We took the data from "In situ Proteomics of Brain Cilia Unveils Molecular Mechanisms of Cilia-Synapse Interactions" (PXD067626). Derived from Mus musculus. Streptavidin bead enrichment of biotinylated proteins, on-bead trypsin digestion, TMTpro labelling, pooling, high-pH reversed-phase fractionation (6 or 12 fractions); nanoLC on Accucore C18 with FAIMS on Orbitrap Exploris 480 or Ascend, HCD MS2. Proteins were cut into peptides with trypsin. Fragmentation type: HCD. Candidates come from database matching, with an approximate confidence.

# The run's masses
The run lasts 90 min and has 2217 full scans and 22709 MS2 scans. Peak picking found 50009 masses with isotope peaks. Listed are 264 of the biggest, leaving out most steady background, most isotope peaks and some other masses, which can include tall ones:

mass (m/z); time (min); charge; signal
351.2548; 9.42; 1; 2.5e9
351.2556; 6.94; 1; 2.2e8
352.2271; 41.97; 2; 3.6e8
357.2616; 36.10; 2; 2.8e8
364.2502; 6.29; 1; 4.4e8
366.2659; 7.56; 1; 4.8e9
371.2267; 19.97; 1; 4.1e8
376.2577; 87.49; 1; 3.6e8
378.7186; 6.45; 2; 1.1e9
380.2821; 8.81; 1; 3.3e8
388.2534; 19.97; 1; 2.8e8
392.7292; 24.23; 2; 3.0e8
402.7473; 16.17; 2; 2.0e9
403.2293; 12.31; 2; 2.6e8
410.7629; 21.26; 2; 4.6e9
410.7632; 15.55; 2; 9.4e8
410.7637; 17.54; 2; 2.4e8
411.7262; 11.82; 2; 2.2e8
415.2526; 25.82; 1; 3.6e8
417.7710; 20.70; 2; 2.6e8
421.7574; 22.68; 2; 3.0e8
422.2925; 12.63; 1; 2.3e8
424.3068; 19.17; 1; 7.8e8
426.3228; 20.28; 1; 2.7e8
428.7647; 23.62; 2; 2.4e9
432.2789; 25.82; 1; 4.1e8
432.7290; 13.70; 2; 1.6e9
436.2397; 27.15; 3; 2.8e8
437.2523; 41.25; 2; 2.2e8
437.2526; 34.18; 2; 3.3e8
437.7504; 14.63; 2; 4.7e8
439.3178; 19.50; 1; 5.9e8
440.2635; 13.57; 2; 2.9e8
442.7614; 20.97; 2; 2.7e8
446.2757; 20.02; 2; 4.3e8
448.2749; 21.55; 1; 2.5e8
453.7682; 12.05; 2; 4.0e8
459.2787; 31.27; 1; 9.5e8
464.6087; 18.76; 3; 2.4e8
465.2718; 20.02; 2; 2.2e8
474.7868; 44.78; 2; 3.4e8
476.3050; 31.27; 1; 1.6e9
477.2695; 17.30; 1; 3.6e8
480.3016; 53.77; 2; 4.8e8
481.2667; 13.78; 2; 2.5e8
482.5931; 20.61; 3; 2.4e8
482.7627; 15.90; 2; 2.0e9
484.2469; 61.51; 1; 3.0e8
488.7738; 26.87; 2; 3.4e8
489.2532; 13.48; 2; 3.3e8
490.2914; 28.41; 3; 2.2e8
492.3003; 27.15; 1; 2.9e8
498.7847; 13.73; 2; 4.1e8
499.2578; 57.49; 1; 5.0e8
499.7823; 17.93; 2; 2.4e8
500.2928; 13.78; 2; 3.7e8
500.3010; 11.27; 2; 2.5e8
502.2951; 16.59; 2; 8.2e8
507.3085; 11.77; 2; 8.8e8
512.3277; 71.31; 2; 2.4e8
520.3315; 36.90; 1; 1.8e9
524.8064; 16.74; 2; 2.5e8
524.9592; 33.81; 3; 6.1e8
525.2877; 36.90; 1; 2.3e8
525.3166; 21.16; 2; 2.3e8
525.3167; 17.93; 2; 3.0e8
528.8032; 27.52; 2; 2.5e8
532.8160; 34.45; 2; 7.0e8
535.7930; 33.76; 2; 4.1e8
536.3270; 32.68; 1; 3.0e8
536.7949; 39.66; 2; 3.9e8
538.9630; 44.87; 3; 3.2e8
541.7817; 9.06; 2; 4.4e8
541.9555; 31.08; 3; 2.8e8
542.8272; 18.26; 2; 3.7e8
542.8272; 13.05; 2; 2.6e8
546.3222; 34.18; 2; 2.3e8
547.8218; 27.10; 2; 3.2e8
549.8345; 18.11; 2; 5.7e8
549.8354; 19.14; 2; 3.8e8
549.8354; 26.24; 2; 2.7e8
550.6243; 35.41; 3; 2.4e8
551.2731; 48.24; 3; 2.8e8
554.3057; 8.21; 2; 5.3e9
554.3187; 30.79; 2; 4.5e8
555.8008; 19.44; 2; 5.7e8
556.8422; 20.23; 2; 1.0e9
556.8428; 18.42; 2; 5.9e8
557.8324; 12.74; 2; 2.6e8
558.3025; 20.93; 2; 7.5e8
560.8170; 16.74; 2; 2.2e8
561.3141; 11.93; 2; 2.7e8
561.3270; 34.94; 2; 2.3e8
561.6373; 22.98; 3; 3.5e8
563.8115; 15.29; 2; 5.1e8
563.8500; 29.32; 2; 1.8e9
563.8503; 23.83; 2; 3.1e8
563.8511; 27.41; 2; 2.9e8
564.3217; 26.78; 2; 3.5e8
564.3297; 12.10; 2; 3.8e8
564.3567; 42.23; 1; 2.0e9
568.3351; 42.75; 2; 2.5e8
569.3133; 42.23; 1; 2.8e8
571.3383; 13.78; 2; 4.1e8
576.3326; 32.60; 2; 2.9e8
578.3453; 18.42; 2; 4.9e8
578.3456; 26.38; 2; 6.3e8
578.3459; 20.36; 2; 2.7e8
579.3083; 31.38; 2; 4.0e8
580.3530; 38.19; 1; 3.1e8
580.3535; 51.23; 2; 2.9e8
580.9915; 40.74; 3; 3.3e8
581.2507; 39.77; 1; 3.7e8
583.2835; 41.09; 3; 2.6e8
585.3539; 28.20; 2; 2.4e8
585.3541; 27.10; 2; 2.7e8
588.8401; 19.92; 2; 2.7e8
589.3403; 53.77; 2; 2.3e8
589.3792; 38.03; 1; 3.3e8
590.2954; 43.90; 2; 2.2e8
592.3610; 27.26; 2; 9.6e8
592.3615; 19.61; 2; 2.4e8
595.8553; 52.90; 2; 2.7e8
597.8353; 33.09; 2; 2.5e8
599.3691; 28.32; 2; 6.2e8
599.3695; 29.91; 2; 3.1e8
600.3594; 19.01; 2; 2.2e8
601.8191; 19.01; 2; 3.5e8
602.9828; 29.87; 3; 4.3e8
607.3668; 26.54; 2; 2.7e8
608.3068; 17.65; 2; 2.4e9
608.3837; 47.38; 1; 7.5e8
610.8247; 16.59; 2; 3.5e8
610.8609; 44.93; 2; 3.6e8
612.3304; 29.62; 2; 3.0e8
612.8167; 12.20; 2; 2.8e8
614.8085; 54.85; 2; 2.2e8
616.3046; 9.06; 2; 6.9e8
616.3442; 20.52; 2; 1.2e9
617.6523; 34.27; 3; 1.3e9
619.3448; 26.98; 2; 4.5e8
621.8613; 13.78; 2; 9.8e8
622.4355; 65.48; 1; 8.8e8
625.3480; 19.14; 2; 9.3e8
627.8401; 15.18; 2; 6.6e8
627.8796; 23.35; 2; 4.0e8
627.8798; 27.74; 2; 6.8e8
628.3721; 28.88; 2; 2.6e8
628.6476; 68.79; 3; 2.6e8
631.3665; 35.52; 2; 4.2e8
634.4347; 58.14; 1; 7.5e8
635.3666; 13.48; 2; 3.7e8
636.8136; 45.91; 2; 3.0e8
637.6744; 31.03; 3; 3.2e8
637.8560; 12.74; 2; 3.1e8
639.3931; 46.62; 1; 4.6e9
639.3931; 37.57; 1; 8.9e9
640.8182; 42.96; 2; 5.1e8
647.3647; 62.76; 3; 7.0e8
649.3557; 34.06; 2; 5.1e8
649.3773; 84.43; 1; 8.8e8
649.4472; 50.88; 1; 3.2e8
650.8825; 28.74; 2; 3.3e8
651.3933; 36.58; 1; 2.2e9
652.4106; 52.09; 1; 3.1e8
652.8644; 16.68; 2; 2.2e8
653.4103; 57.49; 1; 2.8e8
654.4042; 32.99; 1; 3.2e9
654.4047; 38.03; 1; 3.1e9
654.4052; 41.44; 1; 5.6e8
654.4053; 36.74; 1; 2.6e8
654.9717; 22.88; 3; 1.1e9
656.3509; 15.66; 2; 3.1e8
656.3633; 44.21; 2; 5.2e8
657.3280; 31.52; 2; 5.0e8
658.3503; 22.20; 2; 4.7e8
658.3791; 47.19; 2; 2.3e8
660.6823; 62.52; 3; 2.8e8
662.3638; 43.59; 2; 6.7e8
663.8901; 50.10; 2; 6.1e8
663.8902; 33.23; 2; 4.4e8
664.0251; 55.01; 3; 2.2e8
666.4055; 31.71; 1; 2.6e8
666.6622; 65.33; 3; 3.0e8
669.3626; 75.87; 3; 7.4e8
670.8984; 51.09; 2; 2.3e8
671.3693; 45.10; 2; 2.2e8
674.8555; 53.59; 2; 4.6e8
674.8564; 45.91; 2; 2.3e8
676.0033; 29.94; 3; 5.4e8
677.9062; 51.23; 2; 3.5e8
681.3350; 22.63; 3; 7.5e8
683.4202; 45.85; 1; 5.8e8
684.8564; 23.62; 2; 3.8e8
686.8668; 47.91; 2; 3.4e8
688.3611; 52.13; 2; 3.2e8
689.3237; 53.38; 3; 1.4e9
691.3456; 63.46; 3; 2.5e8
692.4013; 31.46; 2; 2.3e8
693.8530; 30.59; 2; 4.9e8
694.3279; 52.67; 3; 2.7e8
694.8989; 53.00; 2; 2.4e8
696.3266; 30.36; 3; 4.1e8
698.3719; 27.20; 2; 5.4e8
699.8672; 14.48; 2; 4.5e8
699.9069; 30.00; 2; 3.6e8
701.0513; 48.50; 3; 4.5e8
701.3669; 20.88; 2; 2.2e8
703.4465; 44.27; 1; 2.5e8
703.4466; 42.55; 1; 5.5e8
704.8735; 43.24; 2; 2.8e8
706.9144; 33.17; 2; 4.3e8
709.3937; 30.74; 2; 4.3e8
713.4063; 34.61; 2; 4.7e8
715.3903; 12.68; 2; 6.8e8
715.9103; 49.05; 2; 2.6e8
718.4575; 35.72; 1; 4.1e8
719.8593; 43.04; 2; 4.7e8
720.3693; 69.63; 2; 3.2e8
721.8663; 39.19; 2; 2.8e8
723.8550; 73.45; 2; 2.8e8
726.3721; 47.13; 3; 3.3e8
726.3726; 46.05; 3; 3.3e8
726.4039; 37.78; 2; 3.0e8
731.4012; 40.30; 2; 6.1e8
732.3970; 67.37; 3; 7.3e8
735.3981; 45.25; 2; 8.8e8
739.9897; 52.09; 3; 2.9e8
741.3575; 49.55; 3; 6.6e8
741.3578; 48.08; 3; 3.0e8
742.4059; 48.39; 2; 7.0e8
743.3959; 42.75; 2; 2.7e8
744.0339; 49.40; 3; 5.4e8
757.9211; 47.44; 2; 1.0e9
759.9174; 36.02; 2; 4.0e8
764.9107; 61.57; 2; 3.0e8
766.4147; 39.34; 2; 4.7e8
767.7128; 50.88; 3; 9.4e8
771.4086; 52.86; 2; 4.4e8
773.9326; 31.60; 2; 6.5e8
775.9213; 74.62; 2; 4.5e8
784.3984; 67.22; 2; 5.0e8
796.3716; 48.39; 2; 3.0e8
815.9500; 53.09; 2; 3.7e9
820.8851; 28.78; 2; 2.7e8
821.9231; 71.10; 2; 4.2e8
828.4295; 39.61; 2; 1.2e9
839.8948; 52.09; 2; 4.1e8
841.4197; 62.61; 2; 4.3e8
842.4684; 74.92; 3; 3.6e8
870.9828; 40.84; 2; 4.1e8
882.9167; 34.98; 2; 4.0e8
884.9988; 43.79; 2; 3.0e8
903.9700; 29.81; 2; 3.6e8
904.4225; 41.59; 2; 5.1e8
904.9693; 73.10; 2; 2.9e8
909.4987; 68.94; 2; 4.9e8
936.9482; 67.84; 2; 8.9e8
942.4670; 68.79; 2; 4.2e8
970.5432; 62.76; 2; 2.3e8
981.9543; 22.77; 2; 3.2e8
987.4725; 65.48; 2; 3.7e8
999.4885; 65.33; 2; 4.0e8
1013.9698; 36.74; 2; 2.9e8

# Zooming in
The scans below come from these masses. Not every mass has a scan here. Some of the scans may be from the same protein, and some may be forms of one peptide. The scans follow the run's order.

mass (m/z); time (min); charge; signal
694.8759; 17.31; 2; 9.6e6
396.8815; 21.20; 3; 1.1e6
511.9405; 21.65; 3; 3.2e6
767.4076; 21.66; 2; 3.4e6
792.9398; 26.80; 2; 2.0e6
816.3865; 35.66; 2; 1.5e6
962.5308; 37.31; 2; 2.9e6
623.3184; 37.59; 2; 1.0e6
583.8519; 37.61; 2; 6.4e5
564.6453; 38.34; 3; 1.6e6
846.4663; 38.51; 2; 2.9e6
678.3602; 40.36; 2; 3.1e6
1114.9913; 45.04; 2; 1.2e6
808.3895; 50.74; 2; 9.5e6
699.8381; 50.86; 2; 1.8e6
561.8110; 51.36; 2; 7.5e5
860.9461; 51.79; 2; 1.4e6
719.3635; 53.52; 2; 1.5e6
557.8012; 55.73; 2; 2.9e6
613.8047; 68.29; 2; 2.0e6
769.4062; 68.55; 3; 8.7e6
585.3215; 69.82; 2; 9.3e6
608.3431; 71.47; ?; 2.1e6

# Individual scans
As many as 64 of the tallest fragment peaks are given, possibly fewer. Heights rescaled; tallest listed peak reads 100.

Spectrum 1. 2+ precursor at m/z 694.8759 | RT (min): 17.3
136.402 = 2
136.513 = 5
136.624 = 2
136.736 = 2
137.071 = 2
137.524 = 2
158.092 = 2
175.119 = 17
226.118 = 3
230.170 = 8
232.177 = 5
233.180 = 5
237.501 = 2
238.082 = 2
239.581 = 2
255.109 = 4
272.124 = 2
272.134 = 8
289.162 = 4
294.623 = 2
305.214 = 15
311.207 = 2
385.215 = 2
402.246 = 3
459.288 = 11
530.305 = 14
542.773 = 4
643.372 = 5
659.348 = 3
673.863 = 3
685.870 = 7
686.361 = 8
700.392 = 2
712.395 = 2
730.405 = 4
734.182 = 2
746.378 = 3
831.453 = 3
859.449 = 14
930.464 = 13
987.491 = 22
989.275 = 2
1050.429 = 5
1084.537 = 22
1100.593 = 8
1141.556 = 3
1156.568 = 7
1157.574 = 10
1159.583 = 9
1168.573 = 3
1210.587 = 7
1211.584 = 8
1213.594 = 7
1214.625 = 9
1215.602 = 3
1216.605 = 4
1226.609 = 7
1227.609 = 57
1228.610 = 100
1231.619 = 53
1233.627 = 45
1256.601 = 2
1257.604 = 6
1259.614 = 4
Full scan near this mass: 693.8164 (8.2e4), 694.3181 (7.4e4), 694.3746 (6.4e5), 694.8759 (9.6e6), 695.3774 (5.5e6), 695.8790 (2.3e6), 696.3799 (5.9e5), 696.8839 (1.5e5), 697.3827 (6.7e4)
Peptide call: (+304.21)-PGPSSEQLNR (confident)
Protein: Mitochondrial outer membrane protein SLC25A46 (Slc25a46, Q9CQS4)
Labelled peaks: y1 (175.119), whole tag (305.214), b6 (859.449), y4 (530.305), y8 (930.464), b2 (459.288), b9 (1214.625), p-NH3^2 (686.361), y2-NH3 (272.134), b8 (1100.593), p-H2O^2 (685.870), b4 (643.372), b5 (730.405), y2 (289.162), y3 (402.246), y6 (746.378), y5 (659.348), a6 (831.453), y1-NH3 (158.092), y3-NH3 (385.215), b5-H2O (712.395), int(PSS) (272.124)

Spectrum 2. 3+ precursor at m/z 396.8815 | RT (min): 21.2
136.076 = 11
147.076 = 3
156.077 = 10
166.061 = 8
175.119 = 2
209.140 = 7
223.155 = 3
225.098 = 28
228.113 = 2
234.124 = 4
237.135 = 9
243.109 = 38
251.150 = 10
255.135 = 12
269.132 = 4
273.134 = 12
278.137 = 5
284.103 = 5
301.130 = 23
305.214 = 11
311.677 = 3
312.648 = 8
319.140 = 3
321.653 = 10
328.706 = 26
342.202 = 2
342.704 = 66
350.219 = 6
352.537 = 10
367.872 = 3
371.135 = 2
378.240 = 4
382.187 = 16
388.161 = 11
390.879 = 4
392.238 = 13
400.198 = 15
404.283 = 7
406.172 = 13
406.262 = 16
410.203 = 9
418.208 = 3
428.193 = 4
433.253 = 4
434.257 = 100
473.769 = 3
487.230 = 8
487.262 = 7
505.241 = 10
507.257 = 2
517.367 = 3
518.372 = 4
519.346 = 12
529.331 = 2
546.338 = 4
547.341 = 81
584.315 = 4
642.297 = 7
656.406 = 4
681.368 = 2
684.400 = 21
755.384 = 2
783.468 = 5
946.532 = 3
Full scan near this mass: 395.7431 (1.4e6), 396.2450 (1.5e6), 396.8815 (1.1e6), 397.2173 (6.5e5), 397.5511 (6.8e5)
Peptide call: (+304.21)-ELHVYHS (fairly confident)
Protein: Volume-regulated anion channel subunit LRRC8B (Lrrc8b, Q5DU41)
Labelled peaks: b1 (434.257), b2 (547.341), b3^2 (342.704), y2 (243.109), y2-H2O (225.098), int(YH) (301.130), b3 (684.400), a1 (406.262), int(HVY) (400.198), y3 (406.172), b4^2 (392.238), a2 (519.346), int(YH-CO) (273.134), whole tag (305.214), y3-H2O (388.161), imm(Y) (136.076), y5^2 (321.653), y4 (505.241), int(LH) (251.150), int(HV) (237.135), y5-H2O^2 (312.648), y4-H2O (487.230), int(HV-CO) (209.140), y5 (642.297), int(LHV) (350.219), b4 (783.468), a3 (656.406), p-H2O^3 (390.879), int(LH-CO) (223.155), b5^2 (473.769), b5 (946.532), b2-H2O (529.331), y6 (755.384)

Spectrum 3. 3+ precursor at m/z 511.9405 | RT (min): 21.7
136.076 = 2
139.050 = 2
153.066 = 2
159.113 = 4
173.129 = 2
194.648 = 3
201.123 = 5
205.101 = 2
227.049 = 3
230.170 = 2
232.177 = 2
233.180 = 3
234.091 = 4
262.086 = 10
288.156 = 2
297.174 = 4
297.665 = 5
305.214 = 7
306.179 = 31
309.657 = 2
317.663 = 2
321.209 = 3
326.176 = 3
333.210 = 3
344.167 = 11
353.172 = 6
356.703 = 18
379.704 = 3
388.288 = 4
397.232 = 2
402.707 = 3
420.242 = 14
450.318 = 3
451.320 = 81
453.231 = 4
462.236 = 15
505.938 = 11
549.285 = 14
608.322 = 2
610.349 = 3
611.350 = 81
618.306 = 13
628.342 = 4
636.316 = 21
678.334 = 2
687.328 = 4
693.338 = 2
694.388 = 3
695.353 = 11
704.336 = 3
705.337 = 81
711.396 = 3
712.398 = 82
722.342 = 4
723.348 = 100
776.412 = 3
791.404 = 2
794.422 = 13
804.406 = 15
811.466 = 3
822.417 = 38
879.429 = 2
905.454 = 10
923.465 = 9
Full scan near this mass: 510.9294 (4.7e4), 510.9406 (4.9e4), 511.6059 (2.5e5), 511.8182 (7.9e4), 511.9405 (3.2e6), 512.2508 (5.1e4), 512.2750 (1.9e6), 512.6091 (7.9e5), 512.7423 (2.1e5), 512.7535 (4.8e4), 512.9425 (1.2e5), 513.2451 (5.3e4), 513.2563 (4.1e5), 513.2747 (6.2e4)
Peptide call: (+304.21)-DESSVTC(+57.02)K(+304.21) (confident)
Protein: Huntingtin (Htt, P42859)
Labelled peaks: b4 (723.348), y3 (712.398), b4-H2O (705.337), y2 (611.350), y1 (451.320), b5 (822.417), y2^2 (306.179), b3 (636.316), y3^2 (356.703), b5-H2O (804.406), b1 (420.242), b2 (549.285), a5 (794.422), b3-H2O (618.306), p-H2O^3 (505.938), a4 (695.353), b6-H2O (905.454), int(TC(+57.02)) (262.086), b6 (923.465), whole tag (305.214), y2-NH3^2 (297.665), int(VT) (201.123), int(TC(+57.02)-CO) (234.091), y3-H2O (694.388), y4 (811.466), a3 (608.322), int(VT-CO) (173.129), y4-H2O^2 (397.232), int(SVT) (288.156)

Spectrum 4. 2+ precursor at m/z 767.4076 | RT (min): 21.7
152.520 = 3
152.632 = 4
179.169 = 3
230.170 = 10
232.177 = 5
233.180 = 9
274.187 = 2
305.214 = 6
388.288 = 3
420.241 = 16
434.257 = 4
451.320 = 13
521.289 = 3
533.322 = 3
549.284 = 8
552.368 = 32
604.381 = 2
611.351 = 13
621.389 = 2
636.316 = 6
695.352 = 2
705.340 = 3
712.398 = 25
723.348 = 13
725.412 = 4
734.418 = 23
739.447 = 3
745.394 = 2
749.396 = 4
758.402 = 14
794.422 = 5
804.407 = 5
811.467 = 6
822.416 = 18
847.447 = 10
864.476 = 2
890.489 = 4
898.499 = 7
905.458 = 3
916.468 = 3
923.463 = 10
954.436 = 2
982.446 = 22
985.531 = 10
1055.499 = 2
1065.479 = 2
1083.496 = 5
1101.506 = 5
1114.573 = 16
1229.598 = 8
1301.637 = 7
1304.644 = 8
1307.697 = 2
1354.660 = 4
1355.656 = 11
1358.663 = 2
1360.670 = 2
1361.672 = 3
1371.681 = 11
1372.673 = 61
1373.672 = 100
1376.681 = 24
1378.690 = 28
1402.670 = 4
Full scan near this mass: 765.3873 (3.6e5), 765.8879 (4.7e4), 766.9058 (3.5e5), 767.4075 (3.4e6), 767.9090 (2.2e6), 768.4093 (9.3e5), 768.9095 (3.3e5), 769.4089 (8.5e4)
Same neutral mass as scan 3, in a different charge state and at about the same time. The peaks in common include scan 3's b3, b4, b5, b6, y1, y2, y3 and y4.
Peptide call: (+304.21)-DESSVTC(+57.02)K(+304.21) (confident)
Protein: Huntingtin (Htt, P42859)
Labelled peaks: y3 (712.398), b5 (822.416), y7 (1114.573), b1 (420.241), p-H2O^2 (758.402), b4 (723.348), y2 (611.351), y1 (451.320), b6 (923.463), y6 (985.531), b2 (549.284), y5 (898.499), whole tag (305.214), y4 (811.467), b3 (636.316), b7 (1083.496), a5 (794.422), b5-H2O (804.407), b4-H2O (705.340), a2 (521.289), b6-H2O (905.458), a4 (695.352), a7 (1055.499), b7-H2O (1065.479)

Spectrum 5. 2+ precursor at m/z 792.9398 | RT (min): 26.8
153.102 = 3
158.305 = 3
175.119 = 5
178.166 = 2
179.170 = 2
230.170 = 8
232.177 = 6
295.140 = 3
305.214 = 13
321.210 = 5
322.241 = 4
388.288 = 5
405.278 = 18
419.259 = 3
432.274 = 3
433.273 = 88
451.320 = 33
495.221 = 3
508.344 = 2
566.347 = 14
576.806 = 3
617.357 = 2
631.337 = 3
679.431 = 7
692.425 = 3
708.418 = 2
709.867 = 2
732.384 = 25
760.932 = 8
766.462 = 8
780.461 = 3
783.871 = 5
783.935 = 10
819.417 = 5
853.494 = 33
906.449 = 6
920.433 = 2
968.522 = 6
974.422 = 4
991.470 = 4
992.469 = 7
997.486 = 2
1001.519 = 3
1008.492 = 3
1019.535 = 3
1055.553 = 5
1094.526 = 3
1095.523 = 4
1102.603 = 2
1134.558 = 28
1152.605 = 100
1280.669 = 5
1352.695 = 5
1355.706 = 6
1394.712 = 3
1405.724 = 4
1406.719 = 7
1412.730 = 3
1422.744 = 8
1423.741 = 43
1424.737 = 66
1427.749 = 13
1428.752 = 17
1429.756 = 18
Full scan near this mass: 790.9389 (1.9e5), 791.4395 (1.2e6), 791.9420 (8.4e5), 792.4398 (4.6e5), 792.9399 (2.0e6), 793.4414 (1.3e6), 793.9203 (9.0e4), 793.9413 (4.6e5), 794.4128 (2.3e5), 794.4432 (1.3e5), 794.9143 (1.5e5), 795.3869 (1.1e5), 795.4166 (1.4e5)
Peptide call: (+304.21)-QPSDSSIDK(+304.21) (confident)
Protein: Huntingtin (Htt, P42859)
Labelled peaks: y8 (1152.605), b1 (433.273), y5 (853.494), y1 (451.320), b8 (1134.558), b4 (732.384), a1 (405.278), y2 (566.347), whole tag (305.214), p-H2O^2 (783.935), y4 (766.462), y3 (679.431), y6 (968.522), b6 (906.449), y7 (1055.553), b5 (819.417), b7 (1019.535), b7-H2O (1001.519), y8^2 (576.806), b3 (617.357)

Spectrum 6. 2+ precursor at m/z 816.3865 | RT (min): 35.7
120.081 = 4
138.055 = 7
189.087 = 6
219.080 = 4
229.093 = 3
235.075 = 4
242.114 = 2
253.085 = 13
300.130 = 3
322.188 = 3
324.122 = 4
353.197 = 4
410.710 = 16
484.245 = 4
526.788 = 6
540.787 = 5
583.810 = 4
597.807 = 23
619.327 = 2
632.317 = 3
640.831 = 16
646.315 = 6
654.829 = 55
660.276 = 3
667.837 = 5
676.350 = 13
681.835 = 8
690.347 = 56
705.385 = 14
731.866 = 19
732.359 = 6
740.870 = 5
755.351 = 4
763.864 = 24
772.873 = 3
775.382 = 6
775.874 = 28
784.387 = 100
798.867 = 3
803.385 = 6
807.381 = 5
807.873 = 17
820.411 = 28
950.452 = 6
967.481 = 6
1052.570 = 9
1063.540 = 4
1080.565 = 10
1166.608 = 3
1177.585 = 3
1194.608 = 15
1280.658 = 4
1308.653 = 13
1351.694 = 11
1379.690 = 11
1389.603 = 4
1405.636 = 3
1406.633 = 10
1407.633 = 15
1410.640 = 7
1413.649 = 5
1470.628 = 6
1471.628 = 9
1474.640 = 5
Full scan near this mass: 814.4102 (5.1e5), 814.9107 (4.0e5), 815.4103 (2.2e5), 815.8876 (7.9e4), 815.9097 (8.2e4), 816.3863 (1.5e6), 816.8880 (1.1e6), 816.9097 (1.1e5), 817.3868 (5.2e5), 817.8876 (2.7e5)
Peptide call: (+304.21)-REDDFLNNAM(+15.99)S (confident)
Protein: ADP-ribosylation factor GTPase-activating protein 1 (Arfgap1, Q9EPJ9)
Labelled peaks: p-CH4SO^2 (784.387), b9^2 (690.347), b8^2 (654.829), b4 (820.411), b10^2 (763.864), b7^2 (597.807), p-NH3^2 (807.873), b7 (1194.608), b3 (705.385), b8 (1308.653), y2 (253.085), b9 (1379.690), a9 (1351.694), b6 (1080.565), a6 (1052.570), b9-NH3^2 (681.835), b5 (967.481), b8-NH3^2 (646.315), b5-NH3 (950.452), b4-NH3 (803.385), y2-CH4SO (189.087), b6^2 (540.787), p-H2O^2 (807.381), y2-H2O (235.075), b6-NH3 (1063.540), imm(F) (120.081), a8 (1280.658), y3 (324.122), b10-NH3^2 (755.351), b5^2 (484.245), int(AM(+15.99)) (219.080), int(NN) (229.093), int(NNA) (300.130), b7-NH3 (1177.585), a7 (1166.608)

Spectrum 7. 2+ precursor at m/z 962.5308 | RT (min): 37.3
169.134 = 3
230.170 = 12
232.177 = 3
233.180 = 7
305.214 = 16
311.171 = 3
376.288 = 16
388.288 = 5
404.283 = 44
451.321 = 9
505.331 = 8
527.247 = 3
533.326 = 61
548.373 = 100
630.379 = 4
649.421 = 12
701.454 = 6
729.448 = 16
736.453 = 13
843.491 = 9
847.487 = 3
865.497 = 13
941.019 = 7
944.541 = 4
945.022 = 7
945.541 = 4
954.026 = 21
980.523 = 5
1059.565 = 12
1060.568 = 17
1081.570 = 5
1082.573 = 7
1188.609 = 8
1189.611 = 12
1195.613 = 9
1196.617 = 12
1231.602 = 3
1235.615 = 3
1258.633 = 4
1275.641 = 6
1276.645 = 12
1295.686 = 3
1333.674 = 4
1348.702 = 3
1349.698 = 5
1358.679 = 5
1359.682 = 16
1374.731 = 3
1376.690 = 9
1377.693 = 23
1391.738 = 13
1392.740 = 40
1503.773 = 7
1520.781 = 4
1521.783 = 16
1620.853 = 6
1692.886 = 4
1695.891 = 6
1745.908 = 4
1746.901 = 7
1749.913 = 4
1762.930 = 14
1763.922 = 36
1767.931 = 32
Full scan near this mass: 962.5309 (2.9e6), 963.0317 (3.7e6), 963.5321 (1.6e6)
Peptide call: (+304.21)-VEPVNTDESTPK(+304.21) (confident)
Protein: ADP-ribosylation factor-like protein 13B (Arl13b, Q640N2)
Labelled peaks: y2 (548.373), b2 (533.326), b1 (404.283), p-NH3^2 (954.026), a1 (376.288), b4 (729.448), whole tag (305.214), y10 (1391.738), y4 (736.453), y5 (865.497), b7 (1059.565), y3 (649.421), y8 13C (1196.617), b5 (843.491), b10 (1376.690), y8 (1195.613), y1 (451.321), b8 (1188.609), a2 (505.331), y7 13C (1082.573), b9 (1275.641), a4 (701.454), y6 (980.523), y7 (1081.570), b10-H2O (1358.679), y11 (1520.781), b3 (630.379), b6 13C (945.541), b6 (944.541), y5-H2O (847.487), int(PVNTD) (527.247), int(PVN) (311.171), a10 (1348.702)

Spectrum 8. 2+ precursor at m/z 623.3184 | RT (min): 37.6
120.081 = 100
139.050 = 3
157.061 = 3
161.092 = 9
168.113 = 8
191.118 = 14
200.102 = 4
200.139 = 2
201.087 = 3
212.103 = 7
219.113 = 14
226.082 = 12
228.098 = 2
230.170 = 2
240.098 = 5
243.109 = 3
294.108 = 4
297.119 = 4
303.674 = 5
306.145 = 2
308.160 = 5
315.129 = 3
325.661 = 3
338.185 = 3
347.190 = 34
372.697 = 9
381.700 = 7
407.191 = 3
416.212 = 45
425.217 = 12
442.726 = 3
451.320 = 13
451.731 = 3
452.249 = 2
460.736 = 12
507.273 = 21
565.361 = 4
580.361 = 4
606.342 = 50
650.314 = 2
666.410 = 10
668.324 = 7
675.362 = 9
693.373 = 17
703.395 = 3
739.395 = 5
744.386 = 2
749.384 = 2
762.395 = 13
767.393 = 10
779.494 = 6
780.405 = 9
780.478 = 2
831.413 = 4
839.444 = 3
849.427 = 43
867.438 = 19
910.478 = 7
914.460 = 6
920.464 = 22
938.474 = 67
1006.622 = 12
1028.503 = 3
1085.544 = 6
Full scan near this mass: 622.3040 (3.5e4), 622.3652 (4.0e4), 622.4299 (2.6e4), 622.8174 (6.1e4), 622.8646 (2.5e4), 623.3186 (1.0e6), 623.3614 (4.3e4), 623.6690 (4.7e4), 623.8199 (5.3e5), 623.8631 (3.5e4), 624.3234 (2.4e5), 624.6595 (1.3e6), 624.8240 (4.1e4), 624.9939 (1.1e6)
Peptide call: (+304.21)-SDVSSSAFAA (confident)
Protein: Huntingtin (Htt, P42859)
Labelled peaks: imm(F) (120.081), b7 (938.474), b3 (606.342), b6-H2O (849.427), b7-H2O (920.464), b2 (507.273), b6 (867.438), b4 (693.373), int(AF) (219.113), int(AF-CO) (191.118), b5-H2O (762.395), b4-H2O (675.362), b5 (780.405), y2 (161.092), a7 (910.478), b8 (1085.544), y3 (308.160), a6 (839.444), int(SAF) (306.145)

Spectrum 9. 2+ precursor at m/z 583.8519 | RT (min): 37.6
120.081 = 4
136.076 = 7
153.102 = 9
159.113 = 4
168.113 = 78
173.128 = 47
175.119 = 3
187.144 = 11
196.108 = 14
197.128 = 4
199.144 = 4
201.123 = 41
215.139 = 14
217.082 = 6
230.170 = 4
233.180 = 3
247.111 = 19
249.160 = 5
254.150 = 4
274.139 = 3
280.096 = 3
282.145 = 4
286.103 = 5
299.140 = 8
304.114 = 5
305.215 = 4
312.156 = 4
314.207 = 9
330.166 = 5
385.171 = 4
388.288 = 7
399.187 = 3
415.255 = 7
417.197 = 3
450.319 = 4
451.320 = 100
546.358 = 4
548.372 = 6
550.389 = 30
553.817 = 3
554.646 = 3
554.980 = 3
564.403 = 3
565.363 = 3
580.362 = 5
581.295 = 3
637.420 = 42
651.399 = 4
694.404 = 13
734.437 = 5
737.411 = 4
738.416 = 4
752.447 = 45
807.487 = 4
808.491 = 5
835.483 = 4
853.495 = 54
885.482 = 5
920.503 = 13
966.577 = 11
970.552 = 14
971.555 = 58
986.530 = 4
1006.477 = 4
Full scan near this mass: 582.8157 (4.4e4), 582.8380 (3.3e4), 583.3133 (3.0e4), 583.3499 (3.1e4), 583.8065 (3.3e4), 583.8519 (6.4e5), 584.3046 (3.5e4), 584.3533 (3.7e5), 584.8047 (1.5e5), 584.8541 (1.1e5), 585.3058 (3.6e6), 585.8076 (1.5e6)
Peptide call: SIITDSVK(+304.21) (confident)
Protein: Importin-9 (Ipo9, Q91YE6)
Labelled peaks: y1 (451.320), y5 (853.495), a2 (173.128), y4 (752.447), y3 (637.420), b2 (201.123), y2 (550.389), int(IT) (215.139), y6 (966.577), int(IT-CO) (187.144), b3 (314.207), b4 (415.255), int(TD) (217.082), int(TDS-H2O) (286.103), y4-H2O (734.437), int(TDS) (304.114), int(ITD) (330.166), int(IT-H2O) (197.128), int(ITD-H2O) (312.156), y5-H2O (835.483), whole tag (305.215), int(ITDS) (417.197)

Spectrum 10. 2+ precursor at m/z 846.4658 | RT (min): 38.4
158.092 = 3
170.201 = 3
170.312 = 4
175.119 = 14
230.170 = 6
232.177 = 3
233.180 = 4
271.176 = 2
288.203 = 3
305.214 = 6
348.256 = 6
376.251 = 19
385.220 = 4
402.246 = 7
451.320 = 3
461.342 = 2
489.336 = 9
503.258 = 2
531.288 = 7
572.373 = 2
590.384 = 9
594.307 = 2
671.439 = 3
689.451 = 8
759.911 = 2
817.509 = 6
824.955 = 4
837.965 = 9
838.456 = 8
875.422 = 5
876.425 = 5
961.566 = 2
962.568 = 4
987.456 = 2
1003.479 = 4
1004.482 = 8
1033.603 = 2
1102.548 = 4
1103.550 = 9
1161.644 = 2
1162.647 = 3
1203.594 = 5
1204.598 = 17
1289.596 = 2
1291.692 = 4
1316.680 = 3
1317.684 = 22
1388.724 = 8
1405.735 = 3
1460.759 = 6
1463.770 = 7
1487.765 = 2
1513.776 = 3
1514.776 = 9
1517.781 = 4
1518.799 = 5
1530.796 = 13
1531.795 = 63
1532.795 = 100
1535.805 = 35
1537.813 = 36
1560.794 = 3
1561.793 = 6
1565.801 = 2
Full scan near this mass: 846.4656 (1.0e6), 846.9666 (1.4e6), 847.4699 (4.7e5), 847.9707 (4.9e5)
Peptide call: (+304.21)-ALTVQSQEENLR (confident)
Protein: Leukotriene A-4 hydrolase (Lta4h, P24527)
Labelled peaks: b1 (376.251), y1 (175.119), b2 (489.336), b3 (590.384), b4 (689.451), y3 (402.246), y4 (531.288), b5 (817.509), a1 (348.256), whole tag (305.214), y10 (1203.594), y7 13C (876.425), y7 (875.422), y8 (1003.479), y9 (1102.548), y3-NH3 (385.220), y11 (1316.680), y1-NH3 (158.092), b4-H2O (671.439), y2 (288.203), y2-NH3 (271.176), a2 (461.342), b3-H2O (572.373), b8 (1161.644)

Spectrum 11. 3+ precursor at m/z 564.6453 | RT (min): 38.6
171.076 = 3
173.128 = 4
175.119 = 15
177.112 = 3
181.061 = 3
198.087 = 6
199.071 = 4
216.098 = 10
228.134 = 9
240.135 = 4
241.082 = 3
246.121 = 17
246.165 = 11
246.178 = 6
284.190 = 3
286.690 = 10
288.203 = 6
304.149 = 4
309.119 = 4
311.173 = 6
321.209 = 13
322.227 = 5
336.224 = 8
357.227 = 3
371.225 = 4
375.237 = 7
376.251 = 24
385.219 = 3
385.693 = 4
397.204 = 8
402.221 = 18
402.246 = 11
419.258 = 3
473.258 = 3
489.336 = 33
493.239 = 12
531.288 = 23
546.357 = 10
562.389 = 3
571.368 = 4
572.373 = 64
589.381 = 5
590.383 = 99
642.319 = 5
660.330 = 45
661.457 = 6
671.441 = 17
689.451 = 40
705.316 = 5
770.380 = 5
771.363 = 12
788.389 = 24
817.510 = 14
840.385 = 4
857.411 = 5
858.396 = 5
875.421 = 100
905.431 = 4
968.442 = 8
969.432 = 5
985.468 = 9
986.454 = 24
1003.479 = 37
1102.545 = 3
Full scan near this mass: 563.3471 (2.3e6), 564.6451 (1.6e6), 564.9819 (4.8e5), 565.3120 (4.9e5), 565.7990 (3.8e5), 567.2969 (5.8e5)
The same neutral mass as scan 10, in a different charge state and at about the same time. Shared peaks include scan 10's b5, y1, y2, y3, y4, y7, y8 and y9.
Peptide call: (+304.21)-ALTVQSQEENLR (confident)
Protein: Leukotriene A-4 hydrolase (Lta4h, P24527)
Labelled peaks: y7 (875.421), b3 (590.383), b3-H2O (572.373), y5 (660.330), b4 (689.451), y8 (1003.479), b2 (489.336), y8-NH3 (986.454), y6 (788.389), b1 (376.251), y4 (531.288), b4-H2O (671.441), y1 (175.119), b5 (817.510), y8-H2O^2 (493.239), y6-NH3 (771.363), y3 (402.246), int(QS) (216.098), y8-H2O (985.468), int(VQ) (228.134), a4 (661.457), int(QS-H2O) (198.087), y2 (288.203), y5-H2O (642.319), y7-NH3 (858.396), y6-H2O (770.380), y7-H2O (857.411), y6-H2O^2 (385.693), y3-NH3 (385.219), a3 (562.389), y9 (1102.545)

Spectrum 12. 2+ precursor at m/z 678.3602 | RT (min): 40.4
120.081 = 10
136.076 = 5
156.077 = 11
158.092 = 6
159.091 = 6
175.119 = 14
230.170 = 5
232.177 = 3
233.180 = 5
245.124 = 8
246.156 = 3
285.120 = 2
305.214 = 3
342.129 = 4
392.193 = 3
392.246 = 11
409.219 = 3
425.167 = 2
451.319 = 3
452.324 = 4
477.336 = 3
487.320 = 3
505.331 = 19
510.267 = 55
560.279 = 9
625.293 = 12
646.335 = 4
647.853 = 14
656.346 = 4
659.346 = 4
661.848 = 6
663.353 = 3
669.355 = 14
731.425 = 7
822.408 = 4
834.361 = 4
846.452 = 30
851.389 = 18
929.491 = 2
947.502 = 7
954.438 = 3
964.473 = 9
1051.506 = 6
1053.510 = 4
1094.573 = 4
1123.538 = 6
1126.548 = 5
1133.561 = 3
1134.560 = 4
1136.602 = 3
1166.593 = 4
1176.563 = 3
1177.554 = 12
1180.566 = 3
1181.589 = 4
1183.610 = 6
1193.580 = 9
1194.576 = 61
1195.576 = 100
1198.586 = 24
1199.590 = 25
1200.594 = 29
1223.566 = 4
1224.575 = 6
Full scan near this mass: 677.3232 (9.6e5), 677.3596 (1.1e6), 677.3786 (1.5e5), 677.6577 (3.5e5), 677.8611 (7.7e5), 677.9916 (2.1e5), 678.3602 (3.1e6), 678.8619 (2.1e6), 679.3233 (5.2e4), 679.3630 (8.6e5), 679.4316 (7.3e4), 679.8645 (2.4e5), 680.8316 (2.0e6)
Peptide call: (+304.21)-SLPEDTFSR (confident)
Protein: Huntingtin (Htt, P42859)
Labelled peaks: y4 (510.267), b5 (846.452), b2 (505.331), y7 (851.389), p-H2O^2 (669.355), y1 (175.119), y5 (625.293), b1 (392.246), imm(F) (120.081), y8 (964.473), y2-NH3 (245.124), b6 (947.502), b4 (731.425), y1-NH3 (158.092), int(PED) (342.129), b7 (1094.573), y7-NH3 (834.361), whole tag (305.214), a2 (477.336), y3 (409.219), b2-H2O (487.320), y3-NH3 (392.193), b6-H2O (929.491)

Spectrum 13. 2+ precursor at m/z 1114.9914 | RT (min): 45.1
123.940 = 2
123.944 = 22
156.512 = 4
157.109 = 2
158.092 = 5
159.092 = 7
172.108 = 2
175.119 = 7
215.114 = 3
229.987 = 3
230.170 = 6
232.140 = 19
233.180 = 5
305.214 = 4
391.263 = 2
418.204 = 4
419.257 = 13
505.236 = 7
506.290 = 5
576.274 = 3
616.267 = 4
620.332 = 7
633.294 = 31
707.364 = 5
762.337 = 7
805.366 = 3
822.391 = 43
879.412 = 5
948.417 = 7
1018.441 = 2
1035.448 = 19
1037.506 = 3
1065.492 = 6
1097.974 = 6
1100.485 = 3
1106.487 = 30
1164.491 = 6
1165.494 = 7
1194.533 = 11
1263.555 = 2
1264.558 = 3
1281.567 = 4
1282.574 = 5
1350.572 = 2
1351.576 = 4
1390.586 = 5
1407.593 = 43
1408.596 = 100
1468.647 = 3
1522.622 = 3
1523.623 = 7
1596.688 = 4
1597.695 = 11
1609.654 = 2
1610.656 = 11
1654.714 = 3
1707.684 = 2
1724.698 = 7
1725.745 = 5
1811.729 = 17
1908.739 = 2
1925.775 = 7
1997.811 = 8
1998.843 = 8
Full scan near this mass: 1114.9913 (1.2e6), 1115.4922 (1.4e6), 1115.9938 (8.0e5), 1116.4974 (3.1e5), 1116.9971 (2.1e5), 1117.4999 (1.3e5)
Peptide call: (+304.21)-NSNSDGWESWEGASGEGR (confident)
Protein: ADP-ribosylation factor GTPase-activating protein 1 (Arfgap1, Q9EPJ9)
Labelled peaks: b5 (822.391), y13 (1407.593), y7 (633.294), p-NH3^2 (1106.487), y2 (232.140), y10 (1035.448), b1 (419.257), b8 (1194.533), b3 (620.332), imm(W) (159.092), y11 13C (1165.494), y9 (948.417), y8 (762.337), y5 (505.236), y1 (175.119), y11 (1164.491), b7 (1065.492), b2 (506.290), b9 13C (1282.574), b6 (879.412), y1-NH3 (158.092), b4 (707.364), y4 (418.204), b9 (1281.567), b11 (1596.688), y7-NH3 (616.267), whole tag (305.214), y6 (576.274), y14 (1522.622), y2-NH3 (215.114), b5-NH3 (805.366), b9-H2O 13C (1264.558), a1 (391.263), y15 (1609.654), b9-H2O (1263.555), y12 (1350.572), y1-H2O (157.109)

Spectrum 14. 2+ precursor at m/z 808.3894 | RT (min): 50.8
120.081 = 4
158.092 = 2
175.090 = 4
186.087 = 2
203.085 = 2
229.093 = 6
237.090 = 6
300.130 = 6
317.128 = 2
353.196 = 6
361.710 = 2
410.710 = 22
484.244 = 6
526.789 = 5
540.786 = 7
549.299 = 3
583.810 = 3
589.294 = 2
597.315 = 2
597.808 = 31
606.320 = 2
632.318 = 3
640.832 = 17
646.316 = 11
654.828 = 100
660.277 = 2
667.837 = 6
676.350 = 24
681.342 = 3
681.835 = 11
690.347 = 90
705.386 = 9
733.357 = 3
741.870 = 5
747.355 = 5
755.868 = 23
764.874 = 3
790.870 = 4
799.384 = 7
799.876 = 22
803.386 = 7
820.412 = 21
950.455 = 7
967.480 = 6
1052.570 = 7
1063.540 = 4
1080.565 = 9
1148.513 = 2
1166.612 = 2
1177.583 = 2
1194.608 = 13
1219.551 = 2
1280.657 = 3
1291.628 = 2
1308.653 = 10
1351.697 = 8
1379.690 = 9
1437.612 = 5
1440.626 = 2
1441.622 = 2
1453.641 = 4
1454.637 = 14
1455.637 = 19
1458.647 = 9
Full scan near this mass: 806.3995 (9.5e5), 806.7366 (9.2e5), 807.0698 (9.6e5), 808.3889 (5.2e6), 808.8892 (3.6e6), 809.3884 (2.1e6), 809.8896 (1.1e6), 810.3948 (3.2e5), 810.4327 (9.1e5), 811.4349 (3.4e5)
Relative to scan 6, the neutral mass is about 15.99 Da lighter. The peaks in common include that scan's b6, b6^2, b7, b7^2, b8, b8^2, b9 and b9^2. Moved by the same mass, divided by the ion's charge: scan 6's b10^2 to 755.868, y2 to 237.090.
Peptide call: (+304.21)-REDDFLNNAMS (confident)
Protein: ADP-ribosylation factor GTPase-activating protein 1 (Arfgap1, Q9EPJ9)
Labelled peaks: b8^2 (654.828), b9^2 (690.347), b7^2 (597.808), b10^2 (755.868), p-NH3^2 (799.876), b4 (820.412), b7 (1194.608), b9-NH3^2 (681.835), b8-NH3^2 (646.316), b8 (1308.653), b3 (705.386), b9 (1379.690), b6 (1080.565), a9 (1351.697), b6^2 (540.786), b5-NH3 (950.455), a6 (1052.570), p-H2O^2 (799.384), b4-NH3 (803.386), b5 (967.480), y2 (237.090), b5^2 (484.244), int(NNA) (300.130), int(NN) (229.093), b10-NH3^2 (747.355), imm(F) (120.081), int(AM-CO) (175.090), b6-NH3 (1063.540), a8 (1280.657), b9-H2O^2 (681.342), int(NA-CO) (158.092), a7 (1166.612), b7-NH3^2 (589.294), int(AM) (203.085), b7-NH3 (1177.583), int(NA) (186.087), b8-NH3 (1291.628), int(NAM) (317.128)

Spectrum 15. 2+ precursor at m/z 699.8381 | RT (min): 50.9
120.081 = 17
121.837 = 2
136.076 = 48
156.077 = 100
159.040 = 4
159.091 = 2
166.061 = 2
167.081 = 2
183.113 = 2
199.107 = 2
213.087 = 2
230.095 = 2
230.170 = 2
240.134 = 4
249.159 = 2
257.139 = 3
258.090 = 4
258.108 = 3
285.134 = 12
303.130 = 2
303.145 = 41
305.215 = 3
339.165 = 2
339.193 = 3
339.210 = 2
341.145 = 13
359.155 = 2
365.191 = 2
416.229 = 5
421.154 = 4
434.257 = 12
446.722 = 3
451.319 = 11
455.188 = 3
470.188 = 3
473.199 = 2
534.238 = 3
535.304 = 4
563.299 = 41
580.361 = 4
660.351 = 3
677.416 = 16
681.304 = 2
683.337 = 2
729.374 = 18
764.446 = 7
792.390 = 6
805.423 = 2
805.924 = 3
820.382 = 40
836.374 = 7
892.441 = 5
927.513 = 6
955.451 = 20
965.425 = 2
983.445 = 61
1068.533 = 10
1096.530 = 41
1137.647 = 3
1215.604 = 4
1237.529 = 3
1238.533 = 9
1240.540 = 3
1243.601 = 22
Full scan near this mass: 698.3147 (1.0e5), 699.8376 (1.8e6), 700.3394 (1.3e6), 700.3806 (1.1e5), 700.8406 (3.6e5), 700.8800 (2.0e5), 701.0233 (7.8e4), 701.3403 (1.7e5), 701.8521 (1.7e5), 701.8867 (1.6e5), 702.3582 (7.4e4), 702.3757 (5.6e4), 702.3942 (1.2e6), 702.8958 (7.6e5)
Peptide call: (+304.21)-EEPC(+57.02)YIFH (confident)
Protein: Large ribosomal subunit protein mL37 (Mrpl37, Q921S7)
Labelled peaks: y1 (156.077), b5 (983.445), imm(Y) (136.076), y2 (303.145), b6 (1096.530), b2 (563.299), b4 (820.382), b7 (1243.601), a5 (955.451), imm(F) (120.081), y2-H2O (285.134), b1 (434.257), a6 (1068.533), y6 (836.374), a4 (792.390), y3 (416.229), a7 (1215.604), int(PC(+57.02)) (258.090), int(PC(+57.02)Y) (421.154), a2 (535.304), int(PC(+57.02)YI) (534.238), b3 (660.351), whole tag (305.215), int(PC(+57.02)-CO) (230.095), int(PC(+57.02)YIF) (681.304), y7 (965.425)

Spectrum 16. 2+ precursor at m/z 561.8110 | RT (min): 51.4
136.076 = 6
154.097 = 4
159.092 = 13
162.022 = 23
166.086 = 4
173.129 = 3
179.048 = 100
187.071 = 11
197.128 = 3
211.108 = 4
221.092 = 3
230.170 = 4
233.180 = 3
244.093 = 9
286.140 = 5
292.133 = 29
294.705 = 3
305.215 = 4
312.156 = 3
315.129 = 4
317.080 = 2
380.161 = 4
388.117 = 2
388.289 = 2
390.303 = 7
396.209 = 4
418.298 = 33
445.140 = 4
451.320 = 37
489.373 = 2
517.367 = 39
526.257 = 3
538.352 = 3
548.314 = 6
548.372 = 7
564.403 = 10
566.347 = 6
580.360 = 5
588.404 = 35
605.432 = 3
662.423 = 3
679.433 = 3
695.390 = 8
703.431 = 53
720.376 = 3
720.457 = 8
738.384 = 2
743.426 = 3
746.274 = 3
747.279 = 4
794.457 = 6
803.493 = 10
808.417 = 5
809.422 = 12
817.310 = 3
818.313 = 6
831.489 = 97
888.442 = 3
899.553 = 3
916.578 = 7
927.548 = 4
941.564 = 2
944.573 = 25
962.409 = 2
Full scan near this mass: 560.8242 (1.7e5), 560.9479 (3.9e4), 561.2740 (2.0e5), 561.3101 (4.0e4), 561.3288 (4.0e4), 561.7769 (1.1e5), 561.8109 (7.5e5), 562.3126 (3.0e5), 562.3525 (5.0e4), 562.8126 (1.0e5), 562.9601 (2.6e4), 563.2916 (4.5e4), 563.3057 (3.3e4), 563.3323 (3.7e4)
Peptide call: (+304.21)-IVADQLC(+57.02) (confident)
Protein: IST1 homolog (Ist1, Q9CX00)
Labelled peaks: y1 (179.048), b5 (831.489), b4 (703.431), b2 (517.367), b3 (588.404), b1 (418.298), y2 (292.133), b6 (944.573), int(AD) (187.071), a5 (803.493), int(DQ) (244.093), a6 (916.578), a1 (390.303), int(VAD) (286.140), whole tag (305.215), int(ADQ) (315.129), b6-NH3 (927.548), a2 (489.373)

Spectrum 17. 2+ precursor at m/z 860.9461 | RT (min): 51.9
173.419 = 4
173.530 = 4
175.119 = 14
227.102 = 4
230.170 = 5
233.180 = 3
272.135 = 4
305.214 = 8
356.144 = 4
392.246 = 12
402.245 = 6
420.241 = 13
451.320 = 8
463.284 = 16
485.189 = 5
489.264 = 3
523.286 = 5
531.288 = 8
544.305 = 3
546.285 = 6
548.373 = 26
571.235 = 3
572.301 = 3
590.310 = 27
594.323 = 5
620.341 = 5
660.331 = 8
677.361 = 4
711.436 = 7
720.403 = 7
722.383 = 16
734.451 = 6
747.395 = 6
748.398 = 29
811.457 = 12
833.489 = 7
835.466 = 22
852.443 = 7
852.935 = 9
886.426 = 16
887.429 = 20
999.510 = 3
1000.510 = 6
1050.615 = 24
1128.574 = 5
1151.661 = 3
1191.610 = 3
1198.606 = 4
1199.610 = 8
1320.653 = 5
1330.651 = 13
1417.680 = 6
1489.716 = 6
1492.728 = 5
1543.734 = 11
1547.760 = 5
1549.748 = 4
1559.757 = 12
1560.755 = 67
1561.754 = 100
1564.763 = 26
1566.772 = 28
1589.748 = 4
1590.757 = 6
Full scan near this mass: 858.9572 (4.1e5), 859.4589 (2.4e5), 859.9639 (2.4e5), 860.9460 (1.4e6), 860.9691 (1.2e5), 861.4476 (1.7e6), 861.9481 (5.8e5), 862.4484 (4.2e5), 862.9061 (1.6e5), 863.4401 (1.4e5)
Peptide call: (+304.21)-SMAQLPEEELNR (confident)
Protein: Huntingtin (Htt, P42859)
Labelled peaks: b5 (835.466), y7 (886.426), b4 (722.383), y1 (175.119), b1 (392.246), y5 (660.331), whole tag (305.214), y4 (531.288), y3 (402.245), b2 (523.286), b3 (594.323), y10 (1198.606), y2-NH3 (272.135), y8 (999.510)

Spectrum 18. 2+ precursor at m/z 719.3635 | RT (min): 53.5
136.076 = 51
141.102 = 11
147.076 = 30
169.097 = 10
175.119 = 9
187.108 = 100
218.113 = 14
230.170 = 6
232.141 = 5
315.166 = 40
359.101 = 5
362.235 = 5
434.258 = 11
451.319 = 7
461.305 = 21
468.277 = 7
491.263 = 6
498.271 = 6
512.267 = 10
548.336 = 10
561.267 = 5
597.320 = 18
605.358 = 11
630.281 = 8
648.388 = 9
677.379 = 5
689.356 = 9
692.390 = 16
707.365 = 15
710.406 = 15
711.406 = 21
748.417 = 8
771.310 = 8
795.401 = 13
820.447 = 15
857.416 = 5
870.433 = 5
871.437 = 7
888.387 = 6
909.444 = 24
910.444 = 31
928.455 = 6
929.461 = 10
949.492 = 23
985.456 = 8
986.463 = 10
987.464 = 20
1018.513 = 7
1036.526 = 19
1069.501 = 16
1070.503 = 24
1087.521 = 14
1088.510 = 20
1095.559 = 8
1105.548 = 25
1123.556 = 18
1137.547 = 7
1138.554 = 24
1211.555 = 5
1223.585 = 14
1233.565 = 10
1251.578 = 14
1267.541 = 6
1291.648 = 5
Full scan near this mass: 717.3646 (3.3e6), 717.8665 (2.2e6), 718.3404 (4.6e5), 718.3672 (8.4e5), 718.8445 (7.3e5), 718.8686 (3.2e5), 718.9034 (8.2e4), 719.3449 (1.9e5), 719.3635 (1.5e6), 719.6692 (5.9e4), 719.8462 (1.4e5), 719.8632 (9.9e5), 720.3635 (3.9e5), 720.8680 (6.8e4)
Peptide call: (+304.21)-EWSLESSPAQ (confident)
Protein: ADP-ribosylation factor GTPase-activating protein 1 (Arfgap1, Q9EPJ9)
Labelled peaks: y3 (315.166), y1 (147.076), b7-H2O (1105.548), b5 (949.492), b6 (1036.526), b7 (1123.556), b4 (820.447), b3 (707.365), y2 (218.113), b1 (434.258), y9-H2O (986.463), b3-H2O (689.356), a7 (1095.559), b6-H2O (1018.513), b9 (1291.648)

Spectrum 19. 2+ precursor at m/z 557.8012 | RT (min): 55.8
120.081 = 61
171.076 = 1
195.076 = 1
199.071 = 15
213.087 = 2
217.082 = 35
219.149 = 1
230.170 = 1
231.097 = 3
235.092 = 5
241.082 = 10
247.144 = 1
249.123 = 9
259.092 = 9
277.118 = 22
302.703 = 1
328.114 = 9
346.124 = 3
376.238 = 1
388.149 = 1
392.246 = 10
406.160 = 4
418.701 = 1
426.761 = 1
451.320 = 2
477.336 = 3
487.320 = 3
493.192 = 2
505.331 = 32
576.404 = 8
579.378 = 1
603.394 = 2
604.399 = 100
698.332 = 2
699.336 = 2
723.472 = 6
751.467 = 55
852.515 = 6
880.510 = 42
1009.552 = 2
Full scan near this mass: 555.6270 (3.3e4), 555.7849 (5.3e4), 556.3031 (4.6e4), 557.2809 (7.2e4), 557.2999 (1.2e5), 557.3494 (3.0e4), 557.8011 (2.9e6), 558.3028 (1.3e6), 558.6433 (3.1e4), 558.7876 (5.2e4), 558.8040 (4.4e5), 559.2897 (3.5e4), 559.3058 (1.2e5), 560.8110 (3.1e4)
Peptide call: (+304.21)-SLVFEES (confident)
Protein: Prenylcysteine oxidase 1 (Pcyox1, Q9CQF9)
Labelled peaks: b3 (604.399), imm(F) (120.081), b4 (751.467), b5 (880.510), y2-H2O (217.082), b2 (505.331), int(FE) (277.118), int(EE-H2O) (241.082), b1 (392.246), int(FE-CO) (249.123), int(EE) (259.092), a3 (576.404), a4 (723.472), a5 (852.515), y2 (235.092), int(FEE) (406.160), y3-H2O (346.124), a2 (477.336), b2-H2O (487.320), int(EE-CO) (231.097), y4-H2O (493.192), b6 (1009.552), int(VF) (247.144), int(FEE-H2O) (388.149), int(VF-CO) (219.149)

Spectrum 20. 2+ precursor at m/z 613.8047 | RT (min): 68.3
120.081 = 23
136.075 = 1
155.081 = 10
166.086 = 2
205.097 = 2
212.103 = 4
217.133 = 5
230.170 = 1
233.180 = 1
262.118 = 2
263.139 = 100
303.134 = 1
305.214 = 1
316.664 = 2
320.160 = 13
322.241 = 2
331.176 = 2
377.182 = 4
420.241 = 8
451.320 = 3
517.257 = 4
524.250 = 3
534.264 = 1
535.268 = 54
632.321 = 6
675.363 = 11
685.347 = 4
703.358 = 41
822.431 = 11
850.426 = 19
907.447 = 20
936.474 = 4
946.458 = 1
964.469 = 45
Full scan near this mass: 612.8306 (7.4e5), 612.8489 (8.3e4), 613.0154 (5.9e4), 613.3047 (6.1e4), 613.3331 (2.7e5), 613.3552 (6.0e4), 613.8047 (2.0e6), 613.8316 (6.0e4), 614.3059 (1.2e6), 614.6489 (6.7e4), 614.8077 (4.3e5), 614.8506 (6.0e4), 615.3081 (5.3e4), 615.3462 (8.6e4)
Peptide call: (+304.21)-DDPAFGGPF (confident)
Protein: Mitochondrial outer membrane protein SLC25A46 (Slc25a46, Q9CQS4)
Labelled peaks: y2 (263.139), b2 (535.268), b7 (964.469), b4 (703.358), imm(F) (120.081), b6 (907.447), b5 (850.426), y3 (320.160), a4 (675.363), a5 (822.431), int(GP) (155.081), b1 (420.241), b3 (632.321), y4 (377.182), int(GGP) (212.103), b4-H2O (685.347), a7 (936.474), b2-H2O (517.257), y5 (524.250), y1 (166.086), int(FG) (205.097), int(FGG) (262.118), whole tag (305.214), b7-H2O (946.458)

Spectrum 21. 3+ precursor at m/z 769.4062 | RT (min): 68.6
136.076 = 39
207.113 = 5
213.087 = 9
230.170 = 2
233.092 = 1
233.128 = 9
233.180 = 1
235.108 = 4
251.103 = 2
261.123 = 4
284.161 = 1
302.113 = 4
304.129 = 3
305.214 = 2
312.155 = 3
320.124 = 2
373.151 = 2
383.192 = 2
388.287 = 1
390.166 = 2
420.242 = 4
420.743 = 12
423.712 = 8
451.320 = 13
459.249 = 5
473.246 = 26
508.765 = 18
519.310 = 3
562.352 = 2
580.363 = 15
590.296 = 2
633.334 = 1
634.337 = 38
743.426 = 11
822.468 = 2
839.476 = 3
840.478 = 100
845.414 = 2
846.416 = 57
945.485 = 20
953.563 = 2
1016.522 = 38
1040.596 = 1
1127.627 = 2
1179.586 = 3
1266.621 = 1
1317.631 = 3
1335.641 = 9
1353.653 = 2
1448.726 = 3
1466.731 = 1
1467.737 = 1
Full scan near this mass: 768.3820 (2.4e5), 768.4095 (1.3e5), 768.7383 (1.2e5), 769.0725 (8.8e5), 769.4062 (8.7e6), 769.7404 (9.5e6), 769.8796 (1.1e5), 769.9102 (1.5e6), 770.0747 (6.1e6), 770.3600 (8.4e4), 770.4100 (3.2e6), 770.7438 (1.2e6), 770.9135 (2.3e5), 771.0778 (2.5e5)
Peptide call: (+304.21)-DVDPDVAYSSIPYEK(+304.21) (confident)
Protein: Leukotriene A-4 hydrolase (Lta4h, P24527)
Labelled peaks: y4 (840.478), b5 (846.416), imm(Y) (136.076), b3 (634.337), b7 (1016.522), b6 (945.485), y2 (580.363), y1 (451.320), y4^2 (420.743), y3 (743.426), b10-H2O (1335.641), int(DP) (213.087), int(PY-CO) (233.128), int(AY-CO) (207.113), int(PY) (261.123), b1 (420.242), int(AY) (235.108), b8 (1179.586), b2 (519.310), b11-H2O (1448.726), int(VDP) (312.155), y5 (953.563), b10 (1353.653), whole tag (305.214), int(PDVA) (383.192), y2-H2O (562.352), y4-H2O (822.468), int(PYE) (390.166), int(YS) (251.103), y7 (1127.627), y6 (1040.596), b9 (1266.621), b11 13C (1467.737), b11 (1466.731), int(YS-H2O) (233.092)

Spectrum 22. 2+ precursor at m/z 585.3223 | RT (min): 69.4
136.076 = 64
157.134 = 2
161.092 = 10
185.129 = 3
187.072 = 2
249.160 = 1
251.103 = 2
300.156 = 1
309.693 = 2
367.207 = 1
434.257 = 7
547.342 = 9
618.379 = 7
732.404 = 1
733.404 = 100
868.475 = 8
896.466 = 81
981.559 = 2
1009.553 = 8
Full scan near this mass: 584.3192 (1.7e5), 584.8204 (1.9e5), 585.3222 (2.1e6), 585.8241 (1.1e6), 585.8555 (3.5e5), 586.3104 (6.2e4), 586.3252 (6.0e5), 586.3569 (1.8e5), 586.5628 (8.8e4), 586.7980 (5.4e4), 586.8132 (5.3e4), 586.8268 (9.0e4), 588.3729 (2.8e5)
Peptide call: (+304.21)-EIADYLAA (confident)
Protein: IST1 homolog (Ist1, Q9CX00)
Labelled peaks: b4 (733.404), b5 (896.466), imm(Y) (136.076), y2 (161.092), b2 (547.342), a5 (868.475), b6 (1009.553), b3 (618.379), b1 (434.257), int(IA) (185.129), int(AD) (187.072), int(IA-CO) (157.134), a6 (981.559), int(IAD) (300.156)

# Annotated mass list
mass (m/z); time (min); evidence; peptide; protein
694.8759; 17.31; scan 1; (+304.21)-PGPSSEQLNR; Slc25a46
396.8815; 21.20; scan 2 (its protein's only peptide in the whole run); (+304.21)-ELHVYHS; Lrrc8b (rests on one peptide)
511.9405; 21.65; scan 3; (+304.21)-DESSVTC(+57.02)K(+304.21); Htt
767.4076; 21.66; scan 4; (+304.21)-DESSVTC(+57.02)K(+304.21); Htt
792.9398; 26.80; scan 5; (+304.21)-QPSDSSIDK(+304.21); Htt
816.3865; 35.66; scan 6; (+304.21)-REDDFLNNAM(+15.99)S; Arfgap1
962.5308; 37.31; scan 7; (+304.21)-VEPVNTDESTPK(+304.21); Arl13b
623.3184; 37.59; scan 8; (+304.21)-SDVSSSAFAA; Htt
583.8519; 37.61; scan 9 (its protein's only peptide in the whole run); SIITDSVK(+304.21); Ipo9 (rests on one peptide)
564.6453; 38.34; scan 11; (+304.21)-ALTVQSQEENLR; Lta4h
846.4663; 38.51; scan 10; (+304.21)-ALTVQSQEENLR; Lta4h
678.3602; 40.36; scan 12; (+304.21)-SLPEDTFSR; Htt
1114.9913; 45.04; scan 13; (+304.21)-NSNSDGWESWEGASGEGR; Arfgap1
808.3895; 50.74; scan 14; (+304.21)-REDDFLNNAMS; Arfgap1
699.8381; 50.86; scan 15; (+304.21)-EEPC(+57.02)YIFH; Mrpl37
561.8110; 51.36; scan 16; (+304.21)-IVADQLC(+57.02); Ist1
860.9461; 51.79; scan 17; (+304.21)-SMAQLPEEELNR; Htt
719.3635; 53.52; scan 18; (+304.21)-EWSLESSPAQ; Arfgap1
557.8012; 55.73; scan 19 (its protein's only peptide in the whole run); (+304.21)-SLVFEES; Pcyox1 (rests on one peptide)
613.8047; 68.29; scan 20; (+304.21)-DDPAFGGPF; Slc25a46
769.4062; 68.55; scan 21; (+304.21)-DVDPDVAYSSIPYEK(+304.21); Lta4h
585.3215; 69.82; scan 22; (+304.21)-EIADYLAA; Ist1
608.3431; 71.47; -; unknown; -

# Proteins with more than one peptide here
- Scans 1 and 20: 2 peptides of Mitochondrial outer membrane protein SLC25A46 (Slc25a46, Q9CQS4). These scans cover residues 20-28 and 90-99 of its 418 residues.
- Scans 3, 4, 5, 8, 12 and 17: 5 peptides of Huntingtin (Htt, P42859). These scans cover residues 438-447, 618-626, 797-804, 1713-1721 and 2006-2017 of its 3119 residues.
- Scans 6, 13, 14 and 18: 3 peptides of ADP-ribosylation factor GTPase-activating protein 1 (Arfgap1, Q9EPJ9). These scans cover residues 123-132, 195-205 and 376-393 of its 414 residues.
- Scans 10, 11 and 21: 2 peptides of Leukotriene A-4 hydrolase (Lta4h, P24527). These scans cover residues 40-51 and 372-386 of its 611 residues.
- Scans 16 and 22: 2 peptides of IST1 homolog (Ist1, Q9CX00). These scans cover residues 39-46 and 119-125 of its 362 residues.